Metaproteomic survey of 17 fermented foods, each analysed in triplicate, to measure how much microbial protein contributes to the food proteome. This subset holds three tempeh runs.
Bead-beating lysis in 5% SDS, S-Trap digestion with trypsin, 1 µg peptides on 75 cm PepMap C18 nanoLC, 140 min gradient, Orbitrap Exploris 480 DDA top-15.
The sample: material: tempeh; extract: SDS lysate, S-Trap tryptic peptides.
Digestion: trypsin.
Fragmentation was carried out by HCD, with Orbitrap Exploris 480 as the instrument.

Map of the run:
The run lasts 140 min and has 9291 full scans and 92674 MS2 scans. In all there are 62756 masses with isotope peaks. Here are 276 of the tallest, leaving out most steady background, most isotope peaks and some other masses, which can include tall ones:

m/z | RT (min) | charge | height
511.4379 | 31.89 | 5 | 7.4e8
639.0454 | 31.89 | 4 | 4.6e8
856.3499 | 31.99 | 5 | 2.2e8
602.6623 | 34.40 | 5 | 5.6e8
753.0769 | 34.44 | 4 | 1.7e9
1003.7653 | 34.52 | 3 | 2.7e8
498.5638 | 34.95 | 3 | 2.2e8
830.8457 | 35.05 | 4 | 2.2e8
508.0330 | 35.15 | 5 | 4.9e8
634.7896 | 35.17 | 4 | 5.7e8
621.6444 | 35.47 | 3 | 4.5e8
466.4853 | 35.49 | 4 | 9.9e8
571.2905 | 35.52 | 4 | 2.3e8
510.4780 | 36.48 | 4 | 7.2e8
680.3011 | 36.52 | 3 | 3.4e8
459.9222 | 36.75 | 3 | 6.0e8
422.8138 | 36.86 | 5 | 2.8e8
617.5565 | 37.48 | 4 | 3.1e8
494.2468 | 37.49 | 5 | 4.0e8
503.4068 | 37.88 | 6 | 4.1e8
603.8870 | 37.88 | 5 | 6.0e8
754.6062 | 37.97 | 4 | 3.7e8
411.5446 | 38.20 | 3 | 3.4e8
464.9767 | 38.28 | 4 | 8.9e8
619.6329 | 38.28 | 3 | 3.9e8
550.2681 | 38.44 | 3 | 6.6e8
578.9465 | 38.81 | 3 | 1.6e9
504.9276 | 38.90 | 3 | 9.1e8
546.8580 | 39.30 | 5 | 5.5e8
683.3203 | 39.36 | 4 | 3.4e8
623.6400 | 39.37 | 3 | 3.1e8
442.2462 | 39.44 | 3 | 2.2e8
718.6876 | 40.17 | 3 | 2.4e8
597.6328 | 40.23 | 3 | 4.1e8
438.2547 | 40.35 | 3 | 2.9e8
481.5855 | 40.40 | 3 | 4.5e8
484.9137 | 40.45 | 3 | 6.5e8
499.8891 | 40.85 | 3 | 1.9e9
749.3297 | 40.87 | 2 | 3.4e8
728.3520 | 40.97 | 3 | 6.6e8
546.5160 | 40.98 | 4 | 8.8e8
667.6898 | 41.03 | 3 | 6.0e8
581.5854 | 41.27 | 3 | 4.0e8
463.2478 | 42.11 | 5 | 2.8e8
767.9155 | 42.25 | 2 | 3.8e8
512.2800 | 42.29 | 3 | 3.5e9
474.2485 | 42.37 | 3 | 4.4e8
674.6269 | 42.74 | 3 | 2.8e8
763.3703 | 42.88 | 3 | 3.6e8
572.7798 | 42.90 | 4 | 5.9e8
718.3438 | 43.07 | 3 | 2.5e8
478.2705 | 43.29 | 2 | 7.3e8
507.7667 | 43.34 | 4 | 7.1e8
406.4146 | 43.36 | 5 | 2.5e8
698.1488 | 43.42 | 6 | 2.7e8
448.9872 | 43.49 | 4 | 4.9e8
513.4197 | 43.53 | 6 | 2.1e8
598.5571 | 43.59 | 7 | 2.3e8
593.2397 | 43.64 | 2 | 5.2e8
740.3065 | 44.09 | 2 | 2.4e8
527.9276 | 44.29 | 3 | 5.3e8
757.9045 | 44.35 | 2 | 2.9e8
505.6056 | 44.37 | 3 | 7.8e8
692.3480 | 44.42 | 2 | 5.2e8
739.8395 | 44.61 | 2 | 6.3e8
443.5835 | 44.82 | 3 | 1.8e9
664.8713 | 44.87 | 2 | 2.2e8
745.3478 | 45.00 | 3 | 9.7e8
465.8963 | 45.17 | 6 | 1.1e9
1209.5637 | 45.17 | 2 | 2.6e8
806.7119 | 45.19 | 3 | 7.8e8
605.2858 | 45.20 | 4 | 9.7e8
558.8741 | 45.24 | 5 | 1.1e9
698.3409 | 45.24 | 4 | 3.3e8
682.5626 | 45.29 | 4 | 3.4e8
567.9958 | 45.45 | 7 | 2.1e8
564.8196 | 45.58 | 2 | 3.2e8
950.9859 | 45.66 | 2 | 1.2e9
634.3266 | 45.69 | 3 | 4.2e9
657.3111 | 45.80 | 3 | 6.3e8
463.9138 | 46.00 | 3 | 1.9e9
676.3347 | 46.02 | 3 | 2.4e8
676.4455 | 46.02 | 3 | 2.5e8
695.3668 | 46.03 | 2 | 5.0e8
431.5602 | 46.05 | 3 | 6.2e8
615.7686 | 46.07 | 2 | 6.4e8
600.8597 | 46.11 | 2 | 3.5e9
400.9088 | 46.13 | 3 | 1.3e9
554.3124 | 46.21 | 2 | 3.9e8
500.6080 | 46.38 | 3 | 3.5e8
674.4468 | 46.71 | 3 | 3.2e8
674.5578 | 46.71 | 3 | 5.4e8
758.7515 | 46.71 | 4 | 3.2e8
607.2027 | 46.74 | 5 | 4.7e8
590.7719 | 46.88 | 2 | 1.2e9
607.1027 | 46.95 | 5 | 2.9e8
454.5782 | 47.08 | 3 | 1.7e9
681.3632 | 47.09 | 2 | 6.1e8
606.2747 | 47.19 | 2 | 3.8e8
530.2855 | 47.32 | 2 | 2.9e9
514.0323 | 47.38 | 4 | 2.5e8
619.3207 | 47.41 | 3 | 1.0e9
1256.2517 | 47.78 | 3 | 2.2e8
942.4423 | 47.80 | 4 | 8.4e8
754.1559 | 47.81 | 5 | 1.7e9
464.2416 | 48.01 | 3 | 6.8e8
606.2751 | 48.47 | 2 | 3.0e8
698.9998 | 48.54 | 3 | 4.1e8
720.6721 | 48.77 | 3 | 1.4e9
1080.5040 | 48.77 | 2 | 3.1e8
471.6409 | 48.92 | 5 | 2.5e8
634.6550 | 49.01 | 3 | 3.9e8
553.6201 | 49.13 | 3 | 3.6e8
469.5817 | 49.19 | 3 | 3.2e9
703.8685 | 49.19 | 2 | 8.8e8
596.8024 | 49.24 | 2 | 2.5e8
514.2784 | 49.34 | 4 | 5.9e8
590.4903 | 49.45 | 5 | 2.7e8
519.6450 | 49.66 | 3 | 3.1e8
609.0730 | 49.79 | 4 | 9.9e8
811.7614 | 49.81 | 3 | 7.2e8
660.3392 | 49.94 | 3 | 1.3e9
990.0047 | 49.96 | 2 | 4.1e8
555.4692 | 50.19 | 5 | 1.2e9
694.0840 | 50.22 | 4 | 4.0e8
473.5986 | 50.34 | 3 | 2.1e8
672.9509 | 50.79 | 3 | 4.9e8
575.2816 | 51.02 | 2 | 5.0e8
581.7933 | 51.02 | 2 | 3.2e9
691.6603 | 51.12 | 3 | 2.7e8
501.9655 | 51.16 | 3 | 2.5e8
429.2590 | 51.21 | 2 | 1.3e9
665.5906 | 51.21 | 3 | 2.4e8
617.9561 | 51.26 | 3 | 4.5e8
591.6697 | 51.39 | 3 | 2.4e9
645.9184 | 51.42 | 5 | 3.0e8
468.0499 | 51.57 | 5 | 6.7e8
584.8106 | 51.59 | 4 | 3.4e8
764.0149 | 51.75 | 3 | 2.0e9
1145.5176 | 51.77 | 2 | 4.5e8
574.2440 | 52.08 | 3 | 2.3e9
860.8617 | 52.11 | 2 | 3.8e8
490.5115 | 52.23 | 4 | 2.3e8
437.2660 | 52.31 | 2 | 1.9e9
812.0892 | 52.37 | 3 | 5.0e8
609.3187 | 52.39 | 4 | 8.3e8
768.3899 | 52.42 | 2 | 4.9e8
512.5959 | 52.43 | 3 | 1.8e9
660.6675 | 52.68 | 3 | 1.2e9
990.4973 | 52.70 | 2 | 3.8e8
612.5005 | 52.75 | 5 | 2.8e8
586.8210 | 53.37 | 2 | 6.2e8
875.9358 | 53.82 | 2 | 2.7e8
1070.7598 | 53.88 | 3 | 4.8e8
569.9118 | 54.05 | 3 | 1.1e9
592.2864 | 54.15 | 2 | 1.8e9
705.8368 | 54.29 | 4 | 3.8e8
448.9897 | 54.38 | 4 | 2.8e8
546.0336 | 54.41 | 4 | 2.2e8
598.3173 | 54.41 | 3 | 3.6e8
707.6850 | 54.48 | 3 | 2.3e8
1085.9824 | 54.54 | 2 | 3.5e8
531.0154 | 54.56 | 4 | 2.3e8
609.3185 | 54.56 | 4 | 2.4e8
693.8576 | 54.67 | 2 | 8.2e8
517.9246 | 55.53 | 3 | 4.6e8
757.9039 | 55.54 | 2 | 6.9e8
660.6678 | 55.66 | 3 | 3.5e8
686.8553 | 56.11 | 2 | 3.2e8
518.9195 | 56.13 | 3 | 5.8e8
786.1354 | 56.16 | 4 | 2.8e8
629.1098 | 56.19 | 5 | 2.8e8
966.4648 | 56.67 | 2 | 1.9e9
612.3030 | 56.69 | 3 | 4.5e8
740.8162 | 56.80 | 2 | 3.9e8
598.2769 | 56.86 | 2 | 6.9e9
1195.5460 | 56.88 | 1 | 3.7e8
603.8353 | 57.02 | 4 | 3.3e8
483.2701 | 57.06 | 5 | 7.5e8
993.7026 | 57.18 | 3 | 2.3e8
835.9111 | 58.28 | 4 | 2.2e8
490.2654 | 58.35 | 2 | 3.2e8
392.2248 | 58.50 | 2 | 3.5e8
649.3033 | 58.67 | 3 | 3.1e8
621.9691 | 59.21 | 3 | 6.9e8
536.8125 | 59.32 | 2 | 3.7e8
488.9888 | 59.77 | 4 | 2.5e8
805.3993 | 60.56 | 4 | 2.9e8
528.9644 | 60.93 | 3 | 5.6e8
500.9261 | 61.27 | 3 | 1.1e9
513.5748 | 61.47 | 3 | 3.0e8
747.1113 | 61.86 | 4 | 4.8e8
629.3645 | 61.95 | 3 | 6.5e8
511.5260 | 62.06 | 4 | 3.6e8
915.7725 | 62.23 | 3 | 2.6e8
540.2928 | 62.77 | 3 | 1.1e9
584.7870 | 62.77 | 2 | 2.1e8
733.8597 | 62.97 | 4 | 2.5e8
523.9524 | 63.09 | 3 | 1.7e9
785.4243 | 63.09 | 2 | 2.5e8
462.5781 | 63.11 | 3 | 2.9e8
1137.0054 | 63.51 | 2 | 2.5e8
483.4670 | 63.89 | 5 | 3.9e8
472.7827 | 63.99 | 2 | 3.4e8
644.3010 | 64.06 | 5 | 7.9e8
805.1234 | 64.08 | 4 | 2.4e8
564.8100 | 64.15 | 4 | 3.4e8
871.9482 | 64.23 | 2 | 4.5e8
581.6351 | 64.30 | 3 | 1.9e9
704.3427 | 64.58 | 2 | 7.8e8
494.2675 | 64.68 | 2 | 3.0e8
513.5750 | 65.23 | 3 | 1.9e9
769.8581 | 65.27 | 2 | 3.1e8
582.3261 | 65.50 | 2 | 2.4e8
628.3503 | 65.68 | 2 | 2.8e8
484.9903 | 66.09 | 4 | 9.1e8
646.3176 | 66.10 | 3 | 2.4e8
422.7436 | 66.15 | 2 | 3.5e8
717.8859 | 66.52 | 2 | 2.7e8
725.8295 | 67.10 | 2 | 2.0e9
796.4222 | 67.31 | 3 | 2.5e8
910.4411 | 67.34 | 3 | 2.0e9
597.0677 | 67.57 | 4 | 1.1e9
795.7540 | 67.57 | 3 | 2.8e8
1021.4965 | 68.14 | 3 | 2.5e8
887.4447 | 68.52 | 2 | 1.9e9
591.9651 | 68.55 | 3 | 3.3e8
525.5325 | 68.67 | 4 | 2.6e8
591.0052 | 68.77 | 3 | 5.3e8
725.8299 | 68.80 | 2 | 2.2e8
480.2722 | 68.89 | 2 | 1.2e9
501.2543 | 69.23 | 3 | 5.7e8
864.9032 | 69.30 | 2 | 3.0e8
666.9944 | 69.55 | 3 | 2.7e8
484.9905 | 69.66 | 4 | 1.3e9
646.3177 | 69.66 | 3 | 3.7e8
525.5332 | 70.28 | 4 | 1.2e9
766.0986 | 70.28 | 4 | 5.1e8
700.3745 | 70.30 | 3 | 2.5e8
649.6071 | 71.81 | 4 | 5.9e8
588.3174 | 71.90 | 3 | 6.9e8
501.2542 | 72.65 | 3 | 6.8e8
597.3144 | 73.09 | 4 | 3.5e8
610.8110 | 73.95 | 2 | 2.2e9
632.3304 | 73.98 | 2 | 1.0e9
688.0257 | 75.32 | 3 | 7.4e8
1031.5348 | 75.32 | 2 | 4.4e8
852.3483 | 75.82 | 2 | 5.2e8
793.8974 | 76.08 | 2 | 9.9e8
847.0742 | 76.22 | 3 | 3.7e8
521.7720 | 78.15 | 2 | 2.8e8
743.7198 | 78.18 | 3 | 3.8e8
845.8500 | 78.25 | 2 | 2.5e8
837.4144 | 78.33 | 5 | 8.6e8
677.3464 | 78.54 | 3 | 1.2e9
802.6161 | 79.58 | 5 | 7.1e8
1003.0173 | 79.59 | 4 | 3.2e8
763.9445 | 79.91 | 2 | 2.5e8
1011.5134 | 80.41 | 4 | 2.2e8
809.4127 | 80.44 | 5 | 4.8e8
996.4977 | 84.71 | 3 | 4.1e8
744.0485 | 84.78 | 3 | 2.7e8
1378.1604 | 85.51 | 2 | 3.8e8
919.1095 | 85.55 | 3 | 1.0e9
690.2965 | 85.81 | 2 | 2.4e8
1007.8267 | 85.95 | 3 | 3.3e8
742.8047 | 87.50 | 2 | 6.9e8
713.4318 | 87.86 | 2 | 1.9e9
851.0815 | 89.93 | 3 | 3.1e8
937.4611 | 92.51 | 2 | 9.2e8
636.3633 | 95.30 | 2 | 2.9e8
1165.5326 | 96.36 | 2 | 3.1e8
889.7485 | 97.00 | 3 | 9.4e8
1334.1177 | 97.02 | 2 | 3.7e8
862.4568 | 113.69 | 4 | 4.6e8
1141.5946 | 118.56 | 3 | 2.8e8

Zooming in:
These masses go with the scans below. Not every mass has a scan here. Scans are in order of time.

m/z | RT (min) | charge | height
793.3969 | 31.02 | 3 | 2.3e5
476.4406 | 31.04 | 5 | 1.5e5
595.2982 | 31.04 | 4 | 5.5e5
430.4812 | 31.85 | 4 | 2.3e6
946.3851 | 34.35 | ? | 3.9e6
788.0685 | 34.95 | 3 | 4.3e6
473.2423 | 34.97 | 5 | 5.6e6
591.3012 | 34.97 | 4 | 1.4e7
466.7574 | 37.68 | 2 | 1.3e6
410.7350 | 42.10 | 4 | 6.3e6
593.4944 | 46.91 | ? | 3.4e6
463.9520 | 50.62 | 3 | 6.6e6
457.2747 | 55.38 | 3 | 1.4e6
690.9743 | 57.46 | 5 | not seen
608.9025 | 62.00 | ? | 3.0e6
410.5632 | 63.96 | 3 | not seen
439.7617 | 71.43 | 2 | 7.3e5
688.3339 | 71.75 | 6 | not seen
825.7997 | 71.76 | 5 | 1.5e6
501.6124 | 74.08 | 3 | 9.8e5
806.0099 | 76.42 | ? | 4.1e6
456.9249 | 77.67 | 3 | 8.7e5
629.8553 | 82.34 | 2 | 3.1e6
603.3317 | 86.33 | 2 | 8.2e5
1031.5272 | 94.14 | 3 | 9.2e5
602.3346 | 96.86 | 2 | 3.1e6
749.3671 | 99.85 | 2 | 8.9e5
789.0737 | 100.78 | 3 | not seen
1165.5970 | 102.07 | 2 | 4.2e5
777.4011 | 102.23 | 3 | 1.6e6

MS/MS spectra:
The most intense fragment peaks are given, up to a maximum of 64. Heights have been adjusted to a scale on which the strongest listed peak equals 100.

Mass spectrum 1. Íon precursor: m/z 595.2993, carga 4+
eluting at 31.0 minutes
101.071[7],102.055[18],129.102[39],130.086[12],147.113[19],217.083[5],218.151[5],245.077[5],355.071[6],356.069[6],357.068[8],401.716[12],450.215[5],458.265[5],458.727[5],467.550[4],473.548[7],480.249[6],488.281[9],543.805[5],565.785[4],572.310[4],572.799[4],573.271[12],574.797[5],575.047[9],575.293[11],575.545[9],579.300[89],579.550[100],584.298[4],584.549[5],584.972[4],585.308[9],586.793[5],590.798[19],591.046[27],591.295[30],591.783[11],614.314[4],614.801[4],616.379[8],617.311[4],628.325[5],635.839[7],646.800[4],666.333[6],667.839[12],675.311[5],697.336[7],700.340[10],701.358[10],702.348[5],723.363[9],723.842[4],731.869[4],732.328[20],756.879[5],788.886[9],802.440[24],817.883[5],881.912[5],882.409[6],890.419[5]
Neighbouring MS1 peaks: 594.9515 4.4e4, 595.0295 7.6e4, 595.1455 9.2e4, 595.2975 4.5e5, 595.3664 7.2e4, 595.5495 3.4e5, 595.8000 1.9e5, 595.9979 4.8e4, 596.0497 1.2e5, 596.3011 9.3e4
Interpretation: GRTEEKTNQTM[Oxidation]GNIGEKAQAAK (confidence 99%)
Peak annotations: 147.113 (y1); 218.151 (y2); 488.281 (y5); 616.379 (y6); 802.440 (y8); 458.265 (y9++); 543.805 (y11++); 617.311 (y12++); 667.839 (y13++); 731.869 (y14++); 573.271 (b5); 701.358 (b6); 458.727 (b8++); 646.800 (b11++); 675.311 (b12++); 732.328 (b13++); 881.912 (b16++); 697.336 (b19+++); 129.102 (y1-H2O); 130.086 (y1-NH3); 635.839 (y13-CH4SO++); 723.363 (y14-NH3++); 450.215 (b8-NH3++); 579.300 (prec-CH4SO++++); 590.798 (prec-H2O++++); 591.046 (prec-NH3++++); 101.071 (imm Q); 102.055 (imm E); 579.550 (prec-CH4SO++++ M+1); 591.295 (prec-NH3++++ M+1); 882.409 (b16++ M+1)

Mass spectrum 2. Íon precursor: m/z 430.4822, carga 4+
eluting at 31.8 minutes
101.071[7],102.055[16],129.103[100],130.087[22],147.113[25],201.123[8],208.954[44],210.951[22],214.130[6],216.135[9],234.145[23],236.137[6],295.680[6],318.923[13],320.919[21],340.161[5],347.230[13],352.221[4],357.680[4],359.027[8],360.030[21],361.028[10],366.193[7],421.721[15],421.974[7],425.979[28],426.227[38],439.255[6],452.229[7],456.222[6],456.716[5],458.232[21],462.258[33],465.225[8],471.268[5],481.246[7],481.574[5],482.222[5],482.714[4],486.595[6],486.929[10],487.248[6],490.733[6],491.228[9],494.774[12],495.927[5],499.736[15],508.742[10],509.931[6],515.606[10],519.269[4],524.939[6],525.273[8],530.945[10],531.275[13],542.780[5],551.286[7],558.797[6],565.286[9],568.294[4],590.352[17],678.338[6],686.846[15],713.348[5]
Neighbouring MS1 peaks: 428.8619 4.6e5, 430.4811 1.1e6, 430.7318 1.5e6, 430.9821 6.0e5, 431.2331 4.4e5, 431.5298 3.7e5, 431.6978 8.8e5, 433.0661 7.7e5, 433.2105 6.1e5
Interpretation: GRKENEQSSLKDISK (confidence 99%)
Peak annotations: 147.113 (y1); 234.145 (y2); 347.230 (y3); 462.258 (y4); 590.352 (y5); 295.680 (y5++); 352.221 (y6++); 439.255 (y8++); 214.130 (b2); 471.268 (b4); 236.137 (b4++); 357.680 (b6++); 465.225 (b8++); 508.742 (b9++); 565.286 (b10++); 686.846 (b12++); 458.232 (b12+++); 495.927 (b13+++); 524.939 (b14+++); 129.103 (y1-H2O); 130.087 (y1-NH3); 216.135 (y2-H2O); 494.774 (y9-NH3++); 558.797 (y10-H2O++); 456.222 (b8-H2O++); 456.716 (b8-NH3++); 499.736 (b9-H2O++); 678.338 (b12-NH3++); 425.979 (prec-H2O++++); 426.227 (prec-NH3++++); 201.123 (SL internal); 101.071 (imm Q); 102.055 (imm E); 525.273 (b14+++ M+1)

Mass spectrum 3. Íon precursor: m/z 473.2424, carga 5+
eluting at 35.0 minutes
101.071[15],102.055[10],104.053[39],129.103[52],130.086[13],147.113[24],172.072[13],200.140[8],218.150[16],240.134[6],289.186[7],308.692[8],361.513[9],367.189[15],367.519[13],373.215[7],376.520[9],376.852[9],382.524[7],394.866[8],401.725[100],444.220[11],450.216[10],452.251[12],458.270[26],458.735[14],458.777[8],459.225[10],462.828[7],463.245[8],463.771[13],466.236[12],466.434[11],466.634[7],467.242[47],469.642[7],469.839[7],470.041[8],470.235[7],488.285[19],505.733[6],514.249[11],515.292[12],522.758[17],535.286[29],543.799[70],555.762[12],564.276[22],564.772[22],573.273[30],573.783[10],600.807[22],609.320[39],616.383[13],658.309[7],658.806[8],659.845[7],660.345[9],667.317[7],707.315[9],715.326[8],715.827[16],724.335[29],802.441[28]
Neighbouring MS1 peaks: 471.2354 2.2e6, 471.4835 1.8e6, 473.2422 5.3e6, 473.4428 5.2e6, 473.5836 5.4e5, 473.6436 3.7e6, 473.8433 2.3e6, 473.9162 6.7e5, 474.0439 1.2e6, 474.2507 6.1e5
Relative to scan 1, the neutral mass is about 15.99 Da lighter. Shared peaks include scan 1's y1, y2, y5, y6, y8, y9++ and y11++. Shifted by that mass, divided by the ion's charge: scan 1's b12++ to 667.317, b13++ to 724.335, y12++ to 609.320, y13++ to 659.845.
Interpretation: GRTEEKTNQTMGNIGEKAQAAK (confidence 99%)
Peak annotations: 147.113 (y1); 218.150 (y2); 289.186 (y3); 488.285 (y5); 616.383 (y6); 308.692 (y6++); 373.215 (y7++); 802.441 (y8); 401.725 (y8++); 458.270 (y9++); 515.292 (y10++); 543.799 (y11++); 609.320 (y12++); 659.845 (y13++); 444.220 (b4); 522.758 (b9++); 382.524 (b10+++); 667.317 (b12++); 724.335 (b13++); 129.103 (y1-H2O); 130.086 (y1-NH3); 200.140 (y2-H2O); 535.286 (y11-NH3++); 600.807 (y12-NH3++); 450.216 (b8-NH3++); 514.249 (b9-NH3++); 564.276 (b10-H2O++); 564.772 (b10-NH3++); 658.309 (b12-H2O++); 658.806 (b12-NH3++); 715.326 (b13-H2O++); 715.827 (b13-NH3++); 469.642 (prec-H2O^5); 469.839 (prec-NH3^5); 172.072 (GN internal); 101.071 (imm Q); 102.055 (imm E); 104.053 (imm M); 470.041 (prec-NH3^5 M+1); 660.345 (y13++ M+1)

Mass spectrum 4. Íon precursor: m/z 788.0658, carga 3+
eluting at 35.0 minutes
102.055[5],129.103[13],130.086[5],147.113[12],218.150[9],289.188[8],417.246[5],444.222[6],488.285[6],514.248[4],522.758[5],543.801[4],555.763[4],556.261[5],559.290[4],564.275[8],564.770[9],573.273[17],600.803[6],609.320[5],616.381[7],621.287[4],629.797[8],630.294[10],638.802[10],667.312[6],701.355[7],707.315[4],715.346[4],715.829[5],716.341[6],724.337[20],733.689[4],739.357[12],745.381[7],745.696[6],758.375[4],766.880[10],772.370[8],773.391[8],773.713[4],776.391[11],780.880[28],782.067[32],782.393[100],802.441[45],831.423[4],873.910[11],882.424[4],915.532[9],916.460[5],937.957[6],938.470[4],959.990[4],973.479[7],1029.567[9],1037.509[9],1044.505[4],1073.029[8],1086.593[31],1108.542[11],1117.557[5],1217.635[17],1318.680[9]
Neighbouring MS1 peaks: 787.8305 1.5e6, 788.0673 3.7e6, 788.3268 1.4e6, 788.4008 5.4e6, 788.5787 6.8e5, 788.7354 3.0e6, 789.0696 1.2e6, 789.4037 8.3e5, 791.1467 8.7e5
Same neutral mass as scan 3, in a different charge state and at about the same time. The peaks in common include scan 3's y1, y2, y3, y5, y6, y8, y11++ and y12++.
Interpretation: GRTEEKTNQTMGNIGEKAQAAK (confidence 99%)
Peak annotations: 147.113 (y1); 218.150 (y2); 289.188 (y3); 417.246 (y4); 488.285 (y5); 616.381 (y6); 802.441 (y8); 915.532 (y9); 1029.567 (y10); 1086.593 (y11); 543.801 (y11++); 1217.635 (y12); 609.320 (y12++); 1318.680 (y13); 831.423 (y16++); 959.990 (y18++); 444.222 (b4); 573.273 (b5); 701.355 (b6); 916.460 (b8); 1044.505 (b9); 522.758 (b9++); 638.802 (b11++); 667.312 (b12++); 724.337 (b13++); 780.880 (b14++); 873.910 (b16++); 937.957 (b17++); 973.479 (b18++); 1037.509 (b19++); 1073.029 (b20++); 1108.542 (b21++); 129.103 (y1-H2O); 130.086 (y1-NH3); 600.803 (y12-NH3++); 514.248 (b9-NH3++); 564.275 (b10-H2O++); 564.770 (b10-NH3++); 629.797 (b11-H2O++); 630.294 (b11-NH3++); 715.829 (b13-NH3++); 772.370 (b14-NH3++); 782.067 (prec-H2O+++); 782.393 (prec-NH3+++); 102.055 (imm E)

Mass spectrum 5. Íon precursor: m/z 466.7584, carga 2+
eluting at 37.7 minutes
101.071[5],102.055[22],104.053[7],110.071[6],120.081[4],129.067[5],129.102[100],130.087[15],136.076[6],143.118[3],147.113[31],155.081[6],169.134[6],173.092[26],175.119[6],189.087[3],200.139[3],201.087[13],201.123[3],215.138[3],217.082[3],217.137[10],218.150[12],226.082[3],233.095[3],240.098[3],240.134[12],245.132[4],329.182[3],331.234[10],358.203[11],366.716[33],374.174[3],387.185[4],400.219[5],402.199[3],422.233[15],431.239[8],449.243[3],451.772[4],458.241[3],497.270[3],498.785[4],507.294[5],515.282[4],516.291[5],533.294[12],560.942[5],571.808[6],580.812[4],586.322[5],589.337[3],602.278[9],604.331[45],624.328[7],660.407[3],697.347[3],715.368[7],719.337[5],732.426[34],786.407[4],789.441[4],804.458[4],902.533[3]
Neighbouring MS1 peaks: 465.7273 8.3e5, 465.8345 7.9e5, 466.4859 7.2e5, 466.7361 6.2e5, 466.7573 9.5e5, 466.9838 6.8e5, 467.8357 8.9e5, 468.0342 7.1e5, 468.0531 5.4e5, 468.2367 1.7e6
Interpretation: AEKASDIAK (confidence 99%)
Peak annotations: 147.113 (y1); 218.150 (y2); 331.234 (y3); 533.294 (y5); 604.331 (y6); 732.426 (y7); 366.716 (y7++); 431.239 (y8++); 201.087 (b2); 329.182 (b3); 400.219 (b4); 602.278 (b6); 715.368 (b7); 786.407 (b8); 129.102 (y1-H2O); 130.087 (y1-NH3); 200.139 (y2-H2O); 201.123 (y2-NH3); 515.282 (y5-H2O); 586.322 (y6-H2O); 358.203 (y7-NH3++); 422.233 (y8-H2O++); 697.347 (b7-H2O); 173.092 (a2); 458.241 (prec-NH3++); 387.185 (ASDI internal); 402.199 (KASD internal); 102.055 (imm E)

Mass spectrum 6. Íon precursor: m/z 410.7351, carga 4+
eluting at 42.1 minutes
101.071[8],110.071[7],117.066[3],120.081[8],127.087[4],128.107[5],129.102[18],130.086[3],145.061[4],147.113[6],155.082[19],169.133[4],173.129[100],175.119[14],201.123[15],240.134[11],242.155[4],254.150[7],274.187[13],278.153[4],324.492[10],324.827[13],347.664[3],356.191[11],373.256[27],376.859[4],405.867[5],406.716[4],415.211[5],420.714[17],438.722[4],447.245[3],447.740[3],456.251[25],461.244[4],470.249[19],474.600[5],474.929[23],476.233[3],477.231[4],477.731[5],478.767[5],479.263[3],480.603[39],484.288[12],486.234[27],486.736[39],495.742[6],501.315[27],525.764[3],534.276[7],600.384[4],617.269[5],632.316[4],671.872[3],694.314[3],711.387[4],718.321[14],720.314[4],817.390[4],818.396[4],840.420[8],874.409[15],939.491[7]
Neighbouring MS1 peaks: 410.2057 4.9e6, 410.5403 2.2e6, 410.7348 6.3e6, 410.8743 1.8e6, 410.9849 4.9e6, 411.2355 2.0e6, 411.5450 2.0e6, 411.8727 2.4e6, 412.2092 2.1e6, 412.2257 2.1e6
Interpretation: SIPVRKDDEVQVVR (confidence 99%)
Peak annotations: 175.119 (y1); 274.187 (y2); 373.256 (y3); 501.315 (y4); 600.384 (y5); 671.872 (y11++); 480.603 (y12+++); 201.123 (b2); 456.251 (b8++); 484.288 (y4-NH3); 447.245 (b8-H2O++); 447.740 (b8-NH3++); 173.129 (a2); 101.071 (imm Q)
Likely also present: GSIPGVTSDHMK (3+, m/z 410.21): 145.061 (b2); 147.113 (y1); 278.153 (y2); 415.211 (y3); 617.269 (y5); 718.321 (y6); 817.390 (y7); 874.409 (y8)

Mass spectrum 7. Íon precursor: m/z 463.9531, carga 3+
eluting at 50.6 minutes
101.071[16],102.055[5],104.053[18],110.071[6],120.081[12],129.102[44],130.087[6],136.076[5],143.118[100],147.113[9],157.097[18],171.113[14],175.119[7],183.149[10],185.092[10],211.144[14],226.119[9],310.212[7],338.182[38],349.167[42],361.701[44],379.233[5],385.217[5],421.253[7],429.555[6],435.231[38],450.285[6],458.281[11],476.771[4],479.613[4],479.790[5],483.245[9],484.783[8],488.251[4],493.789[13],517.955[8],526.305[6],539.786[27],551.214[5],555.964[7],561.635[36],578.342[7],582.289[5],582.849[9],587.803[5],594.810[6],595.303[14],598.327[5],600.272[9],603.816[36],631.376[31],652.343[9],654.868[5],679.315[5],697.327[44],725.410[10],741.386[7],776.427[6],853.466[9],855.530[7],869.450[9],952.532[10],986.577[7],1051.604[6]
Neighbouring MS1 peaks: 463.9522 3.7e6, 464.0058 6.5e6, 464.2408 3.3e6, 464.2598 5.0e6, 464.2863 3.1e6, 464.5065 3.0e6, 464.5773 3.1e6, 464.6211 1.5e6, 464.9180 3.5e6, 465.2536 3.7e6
Interpretation: KPLVVQFQKFR (confidence 99%)
Peak annotations: 175.119 (y1); 450.285 (y3); 578.342 (y4); 725.410 (y5); 853.466 (y6); 952.532 (y7); 476.771 (y7++); 1051.604 (y8); 526.305 (y8++); 582.849 (y9++); 631.376 (y10++); 421.253 (y10+++); 211.144 (b4-NH3++); 458.281 (prec-NH3+++); 101.071 (imm Q); 120.081 (imm F)

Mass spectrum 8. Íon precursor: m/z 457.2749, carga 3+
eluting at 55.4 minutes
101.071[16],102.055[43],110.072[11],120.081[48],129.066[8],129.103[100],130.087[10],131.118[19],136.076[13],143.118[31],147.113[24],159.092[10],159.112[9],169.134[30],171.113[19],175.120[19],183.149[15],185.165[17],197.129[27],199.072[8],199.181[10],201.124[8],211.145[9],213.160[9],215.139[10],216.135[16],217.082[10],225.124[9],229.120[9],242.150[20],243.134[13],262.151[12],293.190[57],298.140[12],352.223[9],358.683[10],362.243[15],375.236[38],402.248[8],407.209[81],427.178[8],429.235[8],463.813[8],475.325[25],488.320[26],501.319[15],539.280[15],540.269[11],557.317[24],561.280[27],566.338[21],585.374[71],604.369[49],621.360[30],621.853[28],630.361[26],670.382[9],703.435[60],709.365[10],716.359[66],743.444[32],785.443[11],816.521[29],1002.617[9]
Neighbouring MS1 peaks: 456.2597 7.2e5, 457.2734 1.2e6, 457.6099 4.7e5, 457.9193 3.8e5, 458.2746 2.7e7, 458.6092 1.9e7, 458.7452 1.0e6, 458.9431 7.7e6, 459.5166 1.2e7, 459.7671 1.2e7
Interpretation: VKELVSEPLISR (confidence 90%)
Peak annotations: 175.120 (y1); 262.151 (y2); 375.236 (y3); 488.320 (y4); 585.374 (y5); 293.190 (y5++); 785.443 (b7); 211.145 (b2-NH3); 102.055 (imm E)
Likely also present: LQESVIVEISKK (3+, m/z 458.27): 147.113 (y1); 242.150 (b2); 362.243 (y3); 475.325 (y4); 604.369 (y5); 670.382 (b6); 703.435 (y6); 816.521 (y7); 1002.617 (y9)

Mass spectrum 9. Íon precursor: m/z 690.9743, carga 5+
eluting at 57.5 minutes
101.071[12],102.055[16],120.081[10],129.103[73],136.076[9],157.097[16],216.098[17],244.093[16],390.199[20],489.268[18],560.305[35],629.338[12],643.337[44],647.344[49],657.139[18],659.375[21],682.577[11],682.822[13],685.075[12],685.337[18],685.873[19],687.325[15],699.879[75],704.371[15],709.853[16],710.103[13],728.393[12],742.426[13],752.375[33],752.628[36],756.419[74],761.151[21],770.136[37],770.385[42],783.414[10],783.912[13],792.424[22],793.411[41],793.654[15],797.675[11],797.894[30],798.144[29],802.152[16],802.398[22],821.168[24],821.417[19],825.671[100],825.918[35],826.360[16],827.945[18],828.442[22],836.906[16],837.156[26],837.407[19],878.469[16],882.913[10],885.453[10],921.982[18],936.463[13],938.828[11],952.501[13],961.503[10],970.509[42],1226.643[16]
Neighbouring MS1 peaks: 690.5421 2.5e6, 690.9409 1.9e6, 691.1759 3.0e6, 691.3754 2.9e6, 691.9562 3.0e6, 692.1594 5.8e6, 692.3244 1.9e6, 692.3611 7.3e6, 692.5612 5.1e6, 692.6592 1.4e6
Interpretation: IKEAEEKTEGGILLPSTAQTKPQGGEVVAVGEGK (confidence 90%)
Peak annotations: 390.199 (y4); 489.268 (y5); 560.305 (y6); 659.375 (y7); 1226.643 (y13); 728.393 (y15++); 792.424 (y16++); 827.945 (y17++); 878.469 (y18++); 921.982 (y19++); 970.509 (y20++); 647.344 (y20+++); 828.442 (b7); 643.337 (b12++); 699.879 (b13++); 756.419 (b14++); 129.103 (y1-H2O); 783.414 (y16-H2O++); 783.912 (y16-NH3++); 961.503 (y20-H2O++); 244.093 (EGG internal); 101.071 (imm Q); 102.055 (imm E)

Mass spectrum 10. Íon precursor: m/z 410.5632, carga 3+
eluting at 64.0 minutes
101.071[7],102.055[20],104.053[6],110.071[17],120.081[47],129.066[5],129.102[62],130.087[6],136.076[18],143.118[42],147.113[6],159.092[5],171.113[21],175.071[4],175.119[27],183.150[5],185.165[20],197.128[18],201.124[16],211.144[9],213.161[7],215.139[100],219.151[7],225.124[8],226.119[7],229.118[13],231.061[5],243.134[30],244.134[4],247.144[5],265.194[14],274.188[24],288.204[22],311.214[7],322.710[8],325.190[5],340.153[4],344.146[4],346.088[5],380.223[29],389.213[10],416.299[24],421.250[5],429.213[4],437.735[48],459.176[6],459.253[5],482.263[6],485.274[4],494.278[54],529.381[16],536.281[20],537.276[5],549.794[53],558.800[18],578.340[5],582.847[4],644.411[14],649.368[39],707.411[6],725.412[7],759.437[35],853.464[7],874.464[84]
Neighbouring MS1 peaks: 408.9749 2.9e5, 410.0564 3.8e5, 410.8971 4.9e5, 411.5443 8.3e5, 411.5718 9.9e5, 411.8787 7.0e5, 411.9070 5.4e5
Interpretation: LEIDDDLKLR (confidence 99%)
Peak annotations: 175.119 (y1); 288.204 (y2); 416.299 (y3); 529.381 (y4); 265.194 (y4++); 644.411 (y5); 322.710 (y5++); 759.437 (y6); 380.223 (y6++); 874.464 (y7); 437.735 (y7++); 494.278 (y8++); 558.800 (y9++); 243.134 (b2); 485.274 (y8-H2O++); 549.794 (y9-H2O++); 225.124 (b2-H2O); 215.139 (a2); 201.124 (ID-CO internal); 229.118 (ID internal); 231.061 (DD internal); 344.146 (IDD internal); 346.088 (DDD internal); 459.176 (IDDD internal); 102.055 (imm E)

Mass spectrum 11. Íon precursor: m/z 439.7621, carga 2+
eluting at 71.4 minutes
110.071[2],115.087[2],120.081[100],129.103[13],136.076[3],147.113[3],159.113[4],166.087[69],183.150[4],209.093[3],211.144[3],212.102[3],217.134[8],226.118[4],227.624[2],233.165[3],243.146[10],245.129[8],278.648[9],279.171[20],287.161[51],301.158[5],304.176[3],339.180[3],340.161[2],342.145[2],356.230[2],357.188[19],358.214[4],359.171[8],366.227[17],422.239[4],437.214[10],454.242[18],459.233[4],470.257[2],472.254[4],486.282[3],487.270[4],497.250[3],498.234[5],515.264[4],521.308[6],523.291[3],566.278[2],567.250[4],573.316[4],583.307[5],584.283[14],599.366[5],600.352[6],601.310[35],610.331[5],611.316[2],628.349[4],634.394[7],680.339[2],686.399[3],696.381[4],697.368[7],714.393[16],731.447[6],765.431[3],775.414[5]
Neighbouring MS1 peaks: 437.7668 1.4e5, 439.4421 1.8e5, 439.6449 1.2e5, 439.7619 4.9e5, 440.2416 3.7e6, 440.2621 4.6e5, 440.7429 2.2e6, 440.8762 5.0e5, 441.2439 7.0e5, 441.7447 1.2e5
Interpretation: FPLVFQK (confidence 65%); else other (confidence 35%)
Peak annotations: 147.113 (y1); 422.239 (y3); 521.308 (y4); 634.394 (y5); 731.447 (y6); 366.227 (y6++); 245.129 (b2); 358.214 (b3); 129.103 (y1-H2O); 714.393 (b6-H2O); 217.134 (a2); 120.081 (imm F)

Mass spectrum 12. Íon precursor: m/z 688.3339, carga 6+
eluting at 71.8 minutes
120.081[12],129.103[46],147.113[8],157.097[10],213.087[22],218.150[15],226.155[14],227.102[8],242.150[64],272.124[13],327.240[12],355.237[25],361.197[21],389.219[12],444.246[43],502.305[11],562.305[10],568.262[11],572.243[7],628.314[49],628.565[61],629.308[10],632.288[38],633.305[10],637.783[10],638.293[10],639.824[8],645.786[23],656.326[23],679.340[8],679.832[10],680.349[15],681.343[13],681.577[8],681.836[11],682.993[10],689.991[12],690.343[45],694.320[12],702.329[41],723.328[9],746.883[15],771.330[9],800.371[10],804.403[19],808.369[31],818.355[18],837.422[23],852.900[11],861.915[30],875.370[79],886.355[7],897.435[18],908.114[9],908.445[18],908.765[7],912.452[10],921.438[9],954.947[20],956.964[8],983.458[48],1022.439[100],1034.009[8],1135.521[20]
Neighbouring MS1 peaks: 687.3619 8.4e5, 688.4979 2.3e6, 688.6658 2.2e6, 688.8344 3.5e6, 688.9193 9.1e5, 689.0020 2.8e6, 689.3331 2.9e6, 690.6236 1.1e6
Interpretation: KPEDWDDKEFIPDPEDKKPEGYDDIPKELPDPEAK (confidence 90%)
Peak annotations: 147.113 (y1); 218.150 (y2); 444.246 (y4); 656.326 (y6); 562.305 (y10++); 908.445 (y16++); 956.964 (y17++); 837.422 (y22+++); 908.114 (y24+++); 226.155 (b2); 771.330 (b6); 886.355 (b7); 645.786 (b10++); 702.329 (b11++); 808.369 (b13++); 129.103 (y1-H2O); 227.102 (b4-NH3++); 638.293 (b5-H2O); 120.081 (imm F)

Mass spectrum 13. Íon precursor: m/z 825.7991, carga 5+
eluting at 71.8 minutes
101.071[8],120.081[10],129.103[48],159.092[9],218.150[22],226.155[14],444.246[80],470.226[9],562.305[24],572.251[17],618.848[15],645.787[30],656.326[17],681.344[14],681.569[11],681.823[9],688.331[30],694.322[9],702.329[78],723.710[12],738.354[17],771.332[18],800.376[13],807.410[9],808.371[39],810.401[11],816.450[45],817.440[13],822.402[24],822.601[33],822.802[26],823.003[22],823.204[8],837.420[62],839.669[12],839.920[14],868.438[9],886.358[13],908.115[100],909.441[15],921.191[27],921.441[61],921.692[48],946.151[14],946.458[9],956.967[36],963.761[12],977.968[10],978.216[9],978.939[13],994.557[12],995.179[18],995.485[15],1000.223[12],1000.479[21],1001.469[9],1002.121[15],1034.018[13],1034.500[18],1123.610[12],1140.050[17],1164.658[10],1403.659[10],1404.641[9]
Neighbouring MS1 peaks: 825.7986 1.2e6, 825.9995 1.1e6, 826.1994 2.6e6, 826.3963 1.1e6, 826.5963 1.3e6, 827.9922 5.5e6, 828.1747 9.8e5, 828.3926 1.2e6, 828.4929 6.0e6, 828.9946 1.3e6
The same neutral mass as scan 12, at another charge and at about the same time. The peaks in common include that scan's b13++, y2, y4, y6, y10++, y17++, y22+++ and y24+++.
Interpretation: KPEDWDDKEFIPDPEDKKPEGYDDIPKELPDPEAK (confidence 90%)
Peak annotations: 218.150 (y2); 444.246 (y4); 656.326 (y6); 1123.610 (y10); 562.305 (y10++); 618.848 (y11++); 956.967 (y17++); 723.710 (y19+++); 837.420 (y22+++); 908.115 (y24+++); 226.155 (b2); 470.226 (b4); 771.332 (b6); 886.358 (b7); 572.251 (b9++); 645.787 (b10++); 1403.659 (b11); 702.329 (b11++); 808.371 (b13++); 978.939 (b16++); 738.354 (b18+++); 963.761 (b24+++); 1001.469 (b25+++); 129.103 (y1-H2O); 822.402 (prec-NH3^5); 120.081 (imm F); 159.092 (imm W); 822.601 (prec-NH3^5 M+1); 822.802 (prec-NH3^5 M+2); 823.003 (prec-NH3^5 M+3)

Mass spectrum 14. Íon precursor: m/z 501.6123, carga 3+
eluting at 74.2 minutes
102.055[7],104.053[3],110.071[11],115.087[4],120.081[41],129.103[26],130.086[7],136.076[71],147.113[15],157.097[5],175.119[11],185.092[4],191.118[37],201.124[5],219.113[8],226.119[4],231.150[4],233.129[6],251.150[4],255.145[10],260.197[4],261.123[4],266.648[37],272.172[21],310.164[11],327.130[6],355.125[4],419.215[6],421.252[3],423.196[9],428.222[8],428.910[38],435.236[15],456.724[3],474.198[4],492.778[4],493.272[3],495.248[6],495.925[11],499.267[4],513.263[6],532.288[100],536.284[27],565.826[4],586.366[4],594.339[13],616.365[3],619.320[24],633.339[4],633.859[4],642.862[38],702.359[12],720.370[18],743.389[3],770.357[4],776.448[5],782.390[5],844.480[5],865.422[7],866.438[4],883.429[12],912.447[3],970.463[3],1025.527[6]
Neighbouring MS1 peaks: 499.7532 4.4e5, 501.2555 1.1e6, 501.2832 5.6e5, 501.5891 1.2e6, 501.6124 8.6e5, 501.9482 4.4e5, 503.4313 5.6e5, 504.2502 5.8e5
Interpretation: AFPGSAKDIENLIK (confidence 99%)
Peak annotations: 147.113 (y1); 260.197 (y2); 616.365 (y5); 844.480 (y7); 565.826 (y10++); 594.339 (y11++); 642.862 (y12++); 428.910 (y12+++); 219.113 (b2); 129.103 (y1-H2O); 130.086 (y1-NH3); 633.859 (y12-H2O++); 191.118 (a2); 102.055 (imm E); 120.081 (imm F)

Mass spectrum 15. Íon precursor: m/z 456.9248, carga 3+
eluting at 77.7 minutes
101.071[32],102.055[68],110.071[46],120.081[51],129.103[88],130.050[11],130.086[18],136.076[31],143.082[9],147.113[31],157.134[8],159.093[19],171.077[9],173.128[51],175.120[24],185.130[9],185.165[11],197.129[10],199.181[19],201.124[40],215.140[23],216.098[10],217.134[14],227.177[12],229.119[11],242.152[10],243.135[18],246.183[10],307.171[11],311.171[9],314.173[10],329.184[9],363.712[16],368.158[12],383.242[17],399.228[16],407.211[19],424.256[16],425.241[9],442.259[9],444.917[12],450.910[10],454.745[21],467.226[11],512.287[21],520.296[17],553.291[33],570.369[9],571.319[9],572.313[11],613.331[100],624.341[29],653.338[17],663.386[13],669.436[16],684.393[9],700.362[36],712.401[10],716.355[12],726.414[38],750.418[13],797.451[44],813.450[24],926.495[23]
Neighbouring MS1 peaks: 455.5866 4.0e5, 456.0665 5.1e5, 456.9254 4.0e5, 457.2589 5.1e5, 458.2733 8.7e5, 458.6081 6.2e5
Interpretation: QSLLEALTEHVK isolated at M+1 (confidence 90%)
Peak annotations: 147.113 (y1); 246.183 (y2); 383.242 (y3); 512.287 (y4); 613.331 (y5); 307.171 (y5++); 726.414 (y6); 363.712 (y6++); 797.451 (y7); 399.228 (y7++); 926.495 (y8); 520.296 (y9++); 216.098 (b2); 329.184 (b3); 442.259 (b4); 571.319 (b5); 129.103 (y1-H2O); 130.086 (y1-NH3); 454.745 (y8-H2O++); 311.171 (b3-H2O); 424.256 (b4-H2O); 425.241 (b4-NH3); 553.291 (b5-H2O); 624.341 (b6-H2O); 101.071 (a1); 450.910 (prec-NH3+++); 157.134 (AL-CO internal); 173.128 (SL-CO internal); 185.130 (AL internal); 197.129 (LT-H2O internal); 199.181 (LL-CO internal); 201.124 (SL internal); 215.140 (LT internal); 227.177 (LL internal); 243.135 (LE internal); 314.173 (LEA internal); 368.158 (TEH internal); 467.226 (TEHV internal); 102.055 (imm E); 110.071 (imm H)

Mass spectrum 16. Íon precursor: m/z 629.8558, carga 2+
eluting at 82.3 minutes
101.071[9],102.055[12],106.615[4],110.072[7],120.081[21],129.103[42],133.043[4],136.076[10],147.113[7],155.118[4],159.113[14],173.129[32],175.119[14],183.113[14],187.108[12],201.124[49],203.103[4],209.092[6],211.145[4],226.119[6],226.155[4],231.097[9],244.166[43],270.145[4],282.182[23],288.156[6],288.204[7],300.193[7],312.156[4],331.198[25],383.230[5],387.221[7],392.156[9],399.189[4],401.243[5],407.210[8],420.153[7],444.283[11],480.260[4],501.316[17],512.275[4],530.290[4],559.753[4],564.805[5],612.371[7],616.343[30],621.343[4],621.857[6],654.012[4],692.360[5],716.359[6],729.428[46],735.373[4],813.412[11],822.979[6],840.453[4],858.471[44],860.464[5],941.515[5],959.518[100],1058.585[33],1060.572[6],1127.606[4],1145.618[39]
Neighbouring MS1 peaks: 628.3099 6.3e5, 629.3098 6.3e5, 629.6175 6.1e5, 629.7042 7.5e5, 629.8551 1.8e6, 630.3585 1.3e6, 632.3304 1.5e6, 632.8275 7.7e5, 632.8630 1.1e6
Interpretation: ISVTELDNVLR (confidence 99%)
Peak annotations: 175.119 (y1); 288.204 (y2); 501.316 (y4); 616.343 (y5); 729.428 (y6); 858.471 (y7); 959.518 (y8); 480.260 (y8++); 1058.585 (y9); 1145.618 (y10); 201.124 (b2); 300.193 (b3); 401.243 (b4); 840.453 (y7-H2O); 941.515 (y8-H2O); 1127.606 (y10-H2O); 564.805 (y10-NH3++); 183.113 (b2-H2O); 282.182 (b3-H2O); 383.230 (b4-H2O); 512.275 (b5-H2O); 173.129 (a2); 621.343 (prec-NH3++); 159.113 (SV-CO internal); 187.108 (SV internal); 203.103 (TE-CO internal); 231.097 (TE internal); 270.145 (SVT-H2O internal); 288.156 (SVT internal); 102.055 (imm E)

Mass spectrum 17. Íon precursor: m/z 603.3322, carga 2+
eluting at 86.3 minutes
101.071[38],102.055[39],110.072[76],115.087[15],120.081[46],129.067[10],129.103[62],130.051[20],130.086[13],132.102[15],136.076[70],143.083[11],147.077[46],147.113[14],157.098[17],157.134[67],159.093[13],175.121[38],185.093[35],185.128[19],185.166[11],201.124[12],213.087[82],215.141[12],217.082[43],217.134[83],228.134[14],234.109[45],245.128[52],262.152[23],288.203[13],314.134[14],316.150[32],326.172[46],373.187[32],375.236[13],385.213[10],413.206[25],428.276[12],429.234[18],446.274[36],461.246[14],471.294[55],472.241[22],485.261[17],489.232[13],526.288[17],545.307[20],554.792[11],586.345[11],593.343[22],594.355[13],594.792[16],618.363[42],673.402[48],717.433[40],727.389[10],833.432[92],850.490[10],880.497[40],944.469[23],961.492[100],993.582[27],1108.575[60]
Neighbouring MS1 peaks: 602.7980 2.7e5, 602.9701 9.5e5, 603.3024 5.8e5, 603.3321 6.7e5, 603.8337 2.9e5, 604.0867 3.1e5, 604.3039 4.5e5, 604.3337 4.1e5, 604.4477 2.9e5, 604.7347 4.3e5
Interpretation: PDLYVFPNLK (confidence 99%)
Peak annotations: 147.113 (y1); 471.294 (y4); 618.363 (y5); 717.433 (y6); 880.497 (y7); 993.582 (y8); 213.087 (b2); 326.172 (b3); 489.232 (b4); 129.103 (y1-H2O); 130.086 (y1-NH3); 185.093 (a2); 120.081 (imm F); 136.076 (imm Y)

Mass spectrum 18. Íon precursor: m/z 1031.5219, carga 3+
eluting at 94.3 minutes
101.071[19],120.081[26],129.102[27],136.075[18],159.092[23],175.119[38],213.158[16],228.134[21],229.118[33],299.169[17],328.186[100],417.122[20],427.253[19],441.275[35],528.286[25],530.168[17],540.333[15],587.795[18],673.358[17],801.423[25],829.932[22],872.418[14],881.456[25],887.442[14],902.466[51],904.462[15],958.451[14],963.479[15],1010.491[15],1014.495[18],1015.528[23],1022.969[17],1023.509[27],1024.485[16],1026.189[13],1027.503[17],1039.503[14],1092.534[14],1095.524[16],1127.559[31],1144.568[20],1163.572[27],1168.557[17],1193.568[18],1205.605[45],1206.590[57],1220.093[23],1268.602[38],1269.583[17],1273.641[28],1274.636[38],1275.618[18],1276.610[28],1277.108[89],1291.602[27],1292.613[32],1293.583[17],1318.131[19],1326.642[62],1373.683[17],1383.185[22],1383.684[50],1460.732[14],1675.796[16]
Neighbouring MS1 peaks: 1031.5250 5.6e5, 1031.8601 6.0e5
Interpretation: LDVLVNNAAEQHLTN[Deamidated]SVEEITQQQLER (confidence 35%); else other (confidence 65%)
Peak annotations: 175.119 (y1); 673.358 (y5); 801.423 (y6); 902.466 (y7); 1273.641 (y10); 1675.796 (y14); 963.479 (y16++); 1027.503 (y17++); 1127.559 (y19++); 1220.093 (y21++); 1277.108 (y22++); 1326.642 (y23++); 1383.185 (y24++); 229.118 (b2); 328.186 (b3); 441.275 (b4); 540.333 (b5); 1039.503 (b19++); 1274.636 (b23++); 528.286 (y4-NH3); 1268.602 (y22-NH3++); 1318.131 (y23-NH3++); 213.158 (VL internal); 427.253 (DVLV internal); 101.071 (imm Q); 1383.684 (y24++ M+1)

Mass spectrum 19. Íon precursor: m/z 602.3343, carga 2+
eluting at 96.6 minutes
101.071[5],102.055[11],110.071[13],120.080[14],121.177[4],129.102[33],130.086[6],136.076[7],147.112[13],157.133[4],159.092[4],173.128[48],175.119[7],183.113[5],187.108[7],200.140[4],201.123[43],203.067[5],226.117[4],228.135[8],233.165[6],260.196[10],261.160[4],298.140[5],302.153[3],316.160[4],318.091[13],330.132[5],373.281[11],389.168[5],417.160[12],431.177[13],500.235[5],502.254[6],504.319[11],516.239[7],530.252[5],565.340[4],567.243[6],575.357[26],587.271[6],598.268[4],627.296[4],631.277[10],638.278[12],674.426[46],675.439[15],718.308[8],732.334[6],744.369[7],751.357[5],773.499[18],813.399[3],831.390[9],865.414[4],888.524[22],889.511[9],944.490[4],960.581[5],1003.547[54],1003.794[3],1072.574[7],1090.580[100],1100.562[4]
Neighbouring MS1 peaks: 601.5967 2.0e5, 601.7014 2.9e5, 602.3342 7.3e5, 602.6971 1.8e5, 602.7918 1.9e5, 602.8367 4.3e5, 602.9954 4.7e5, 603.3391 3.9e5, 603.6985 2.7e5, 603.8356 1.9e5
Interpretation: ISDDVVAMLLK (confidence 99%)
Peak annotations: 147.112 (y1); 260.196 (y2); 373.281 (y3); 504.319 (y4); 575.357 (y5); 674.426 (y6); 773.499 (y7); 888.524 (y8); 1003.547 (y9); 1090.580 (y10); 201.123 (b2); 431.177 (b4); 831.390 (b8); 129.102 (y1-H2O); 130.086 (y1-NH3); 1072.574 (y10-H2O); 183.113 (b2-H2O); 298.140 (b3-H2O); 173.128 (a2); 203.067 (SD internal); 302.153 (VAM internal); 318.091 (SDD internal); 330.132 (DDV internal); 417.160 (SDDV internal)

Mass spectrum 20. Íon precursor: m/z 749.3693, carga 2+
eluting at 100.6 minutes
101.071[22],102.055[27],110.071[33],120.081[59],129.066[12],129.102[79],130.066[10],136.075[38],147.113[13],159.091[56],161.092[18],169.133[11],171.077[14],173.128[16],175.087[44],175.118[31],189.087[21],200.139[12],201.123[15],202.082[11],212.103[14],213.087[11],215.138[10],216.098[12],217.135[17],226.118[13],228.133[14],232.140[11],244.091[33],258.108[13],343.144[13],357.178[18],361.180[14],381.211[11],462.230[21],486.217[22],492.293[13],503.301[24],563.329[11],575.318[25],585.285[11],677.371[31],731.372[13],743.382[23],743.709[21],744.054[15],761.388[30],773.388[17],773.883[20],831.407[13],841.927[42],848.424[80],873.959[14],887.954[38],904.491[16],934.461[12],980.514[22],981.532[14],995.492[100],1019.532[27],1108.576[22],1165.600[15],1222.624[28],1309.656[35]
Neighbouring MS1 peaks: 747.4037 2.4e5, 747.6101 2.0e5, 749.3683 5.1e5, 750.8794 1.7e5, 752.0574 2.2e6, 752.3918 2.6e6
Interpretation: TSSGGLFSWLTGER (confidence 99%)
Peak annotations: 175.118 (y1); 361.180 (y3); 462.230 (y4); 575.318 (y5); 761.388 (y6); 848.424 (y7); 995.492 (y8); 1108.576 (y9); 1165.600 (y10); 1222.624 (y11); 1309.656 (y12); 189.087 (b2); 743.382 (y6-H2O); 171.077 (b2-H2O); 258.108 (b3-H2O); 161.092 (a2); 202.082 (SGG internal); 215.138 (LT internal); 228.133 (GGL internal); 102.055 (imm E); 120.081 (imm F); 159.091 (imm W)
Likely also present: NELEVNPDGSAVDNLNAFLGR (3+, m/z 748.70): 232.140 (y2); 244.091 (b2); 357.178 (b3); 486.217 (b4); 492.293 (y4); 563.329 (y5); 585.285 (b5); 677.371 (y6)

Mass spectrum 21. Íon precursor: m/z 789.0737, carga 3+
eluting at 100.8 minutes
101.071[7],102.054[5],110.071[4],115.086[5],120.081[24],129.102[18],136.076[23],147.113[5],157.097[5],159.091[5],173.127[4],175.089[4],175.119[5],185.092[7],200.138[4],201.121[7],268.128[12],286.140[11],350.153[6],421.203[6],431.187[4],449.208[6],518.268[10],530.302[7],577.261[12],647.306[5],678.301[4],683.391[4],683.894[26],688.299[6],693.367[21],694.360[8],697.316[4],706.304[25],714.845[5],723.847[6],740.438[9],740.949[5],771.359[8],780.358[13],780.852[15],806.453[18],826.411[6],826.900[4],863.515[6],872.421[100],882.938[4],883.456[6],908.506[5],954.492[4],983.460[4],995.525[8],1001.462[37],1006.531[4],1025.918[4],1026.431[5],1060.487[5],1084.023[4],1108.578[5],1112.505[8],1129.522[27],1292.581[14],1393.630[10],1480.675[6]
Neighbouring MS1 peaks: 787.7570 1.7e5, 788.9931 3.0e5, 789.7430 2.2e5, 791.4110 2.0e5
Interpretation: AMFVPHYTLNANSIIYALNGR (confidence 90%)
Peak annotations: 175.119 (y1); 530.302 (y5); 693.367 (y6); 806.453 (y7); 350.153 (b3); 723.847 (b13++); 714.845 (b13-H2O++); 175.089 (a2); 110.071 (imm H); 120.081 (imm F); 136.076 (imm Y)

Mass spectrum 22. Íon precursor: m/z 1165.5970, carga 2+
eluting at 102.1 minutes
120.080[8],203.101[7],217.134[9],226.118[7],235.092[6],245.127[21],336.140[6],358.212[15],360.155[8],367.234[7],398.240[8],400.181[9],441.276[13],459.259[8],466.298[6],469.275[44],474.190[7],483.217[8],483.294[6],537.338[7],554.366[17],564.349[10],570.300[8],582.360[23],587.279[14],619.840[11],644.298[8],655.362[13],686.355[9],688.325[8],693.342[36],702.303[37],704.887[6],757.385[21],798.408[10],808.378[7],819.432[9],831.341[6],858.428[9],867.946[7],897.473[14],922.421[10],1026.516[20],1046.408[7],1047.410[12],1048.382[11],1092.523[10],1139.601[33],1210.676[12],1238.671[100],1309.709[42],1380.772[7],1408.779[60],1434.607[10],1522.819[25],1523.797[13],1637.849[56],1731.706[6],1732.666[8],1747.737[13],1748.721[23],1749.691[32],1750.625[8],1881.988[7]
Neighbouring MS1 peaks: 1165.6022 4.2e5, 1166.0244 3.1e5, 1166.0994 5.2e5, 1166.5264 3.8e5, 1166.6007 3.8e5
Interpretation: VALQRDDVELVAVNDPFITTD (confidence 99%)
Peak annotations: 235.092 (y2); 336.140 (y3); 693.342 (y6); 808.378 (y7); 922.421 (y8); 1092.523 (y10); 798.408 (b7); 897.473 (b8); 1026.516 (b9); 1139.601 (b10); 570.300 (b10++); 1238.671 (b11); 619.840 (b11++); 1309.709 (b12); 655.362 (b12++); 1408.779 (b13); 704.887 (b13++); 1522.819 (b14); 1637.849 (b15); 819.432 (b15++); 867.946 (b16++); 1881.988 (b17); 1210.676 (a11); 203.101 (TT internal); 217.134 (PF-CO internal); 245.127 (PF internal); 358.212 (PFI internal); 360.155 (DPF internal); 400.181 (AVND internal); 459.259 (PFIT internal); 120.080 (imm F)

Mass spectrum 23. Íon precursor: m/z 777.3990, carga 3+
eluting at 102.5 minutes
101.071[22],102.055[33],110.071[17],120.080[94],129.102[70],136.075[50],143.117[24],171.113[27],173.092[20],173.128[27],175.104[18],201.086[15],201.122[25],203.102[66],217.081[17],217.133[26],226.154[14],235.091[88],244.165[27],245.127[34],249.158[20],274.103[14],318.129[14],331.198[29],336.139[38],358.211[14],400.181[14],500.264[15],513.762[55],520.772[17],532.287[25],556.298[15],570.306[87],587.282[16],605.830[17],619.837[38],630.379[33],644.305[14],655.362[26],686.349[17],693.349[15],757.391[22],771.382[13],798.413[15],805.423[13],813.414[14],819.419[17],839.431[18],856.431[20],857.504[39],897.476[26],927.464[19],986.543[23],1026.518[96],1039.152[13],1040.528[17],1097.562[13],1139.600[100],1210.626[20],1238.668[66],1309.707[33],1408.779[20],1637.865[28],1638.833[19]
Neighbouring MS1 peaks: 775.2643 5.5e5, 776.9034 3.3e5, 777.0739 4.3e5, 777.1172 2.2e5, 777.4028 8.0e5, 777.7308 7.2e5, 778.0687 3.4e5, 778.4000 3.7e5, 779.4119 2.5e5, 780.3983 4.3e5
The same neutral mass as scan 22, in a different charge state and at about the same time. Recurring here: scan 22's b12, b12++, b13, b15, b15++, y2, y3 and y6.
Interpretation: VALQRDDVELVAVNDPFITTD (confidence 99%)
Peak annotations: 235.091 (y2); 336.139 (y3); 693.349 (y6); 171.113 (b2); 798.413 (b7); 897.476 (b8); 1026.518 (b9); 513.762 (b9++); 1139.600 (b10); 570.306 (b10++); 1238.668 (b11); 619.837 (b11++); 1309.707 (b12); 655.362 (b12++); 1408.779 (b13); 1637.865 (b15); 819.419 (b15++); 217.081 (y2-H2O); 318.129 (y3-H2O); 143.117 (a2); 771.382 (prec-H2O+++); 203.102 (TT internal); 217.133 (PF-CO internal); 245.127 (PF internal); 358.211 (PFI internal); 400.181 (AVND internal); 101.071 (imm Q); 102.055 (imm E); 120.080 (imm F)

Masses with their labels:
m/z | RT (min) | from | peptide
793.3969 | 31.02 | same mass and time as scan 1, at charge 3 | GRTEEKTNQTM[Oxidation]GNIGEKAQAAK
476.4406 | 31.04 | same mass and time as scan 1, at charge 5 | GRTEEKTNQTM[Oxidation]GNIGEKAQAAK
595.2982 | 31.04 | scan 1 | GRTEEKTNQTM[Oxidation]GNIGEKAQAAK
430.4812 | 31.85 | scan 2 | GRKENEQSSLKDISK
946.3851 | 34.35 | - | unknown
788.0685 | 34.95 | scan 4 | GRTEEKTNQTMGNIGEKAQAAK
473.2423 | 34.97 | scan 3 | GRTEEKTNQTMGNIGEKAQAAK
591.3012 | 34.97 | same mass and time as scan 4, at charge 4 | GRTEEKTNQTMGNIGEKAQAAK
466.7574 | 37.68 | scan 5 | AEKASDIAK
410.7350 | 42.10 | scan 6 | SIPVRKDDEVQVVR
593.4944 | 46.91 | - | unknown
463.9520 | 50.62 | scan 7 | KPLVVQFQKFR
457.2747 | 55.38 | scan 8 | VKELVSEPLISR
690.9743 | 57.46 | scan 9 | IKEAEEKTEGGILLPSTAQTKPQGGEVVAVGEGK
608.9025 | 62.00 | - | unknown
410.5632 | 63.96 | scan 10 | LEIDDDLKLR
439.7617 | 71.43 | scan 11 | FPLVFQK (uncertain)
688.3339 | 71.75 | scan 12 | KPEDWDDKEFIPDPEDKKPEGYDDIPKELPDPEAK
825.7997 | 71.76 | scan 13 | KPEDWDDKEFIPDPEDKKPEGYDDIPKELPDPEAK
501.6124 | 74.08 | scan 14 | AFPGSAKDIENLIK
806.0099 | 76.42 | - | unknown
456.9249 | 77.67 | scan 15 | QSLLEALTEHVK isolated at M+1
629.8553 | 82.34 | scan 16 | ISVTELDNVLR
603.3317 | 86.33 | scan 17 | PDLYVFPNLK
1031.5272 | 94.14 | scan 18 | LDVLVNNAAEQHLTN[Deamidated]SVEEITQQQLER (only a guess)
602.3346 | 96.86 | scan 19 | ISDDVVAMLLK
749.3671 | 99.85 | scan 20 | TSSGGLFSWLTGER
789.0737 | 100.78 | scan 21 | AMFVPHYTLNANSIIYALNGR
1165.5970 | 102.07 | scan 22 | VALQRDDVELVAVNDPFITTD
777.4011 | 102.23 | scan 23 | VALQRDDVELVAVNDPFITTD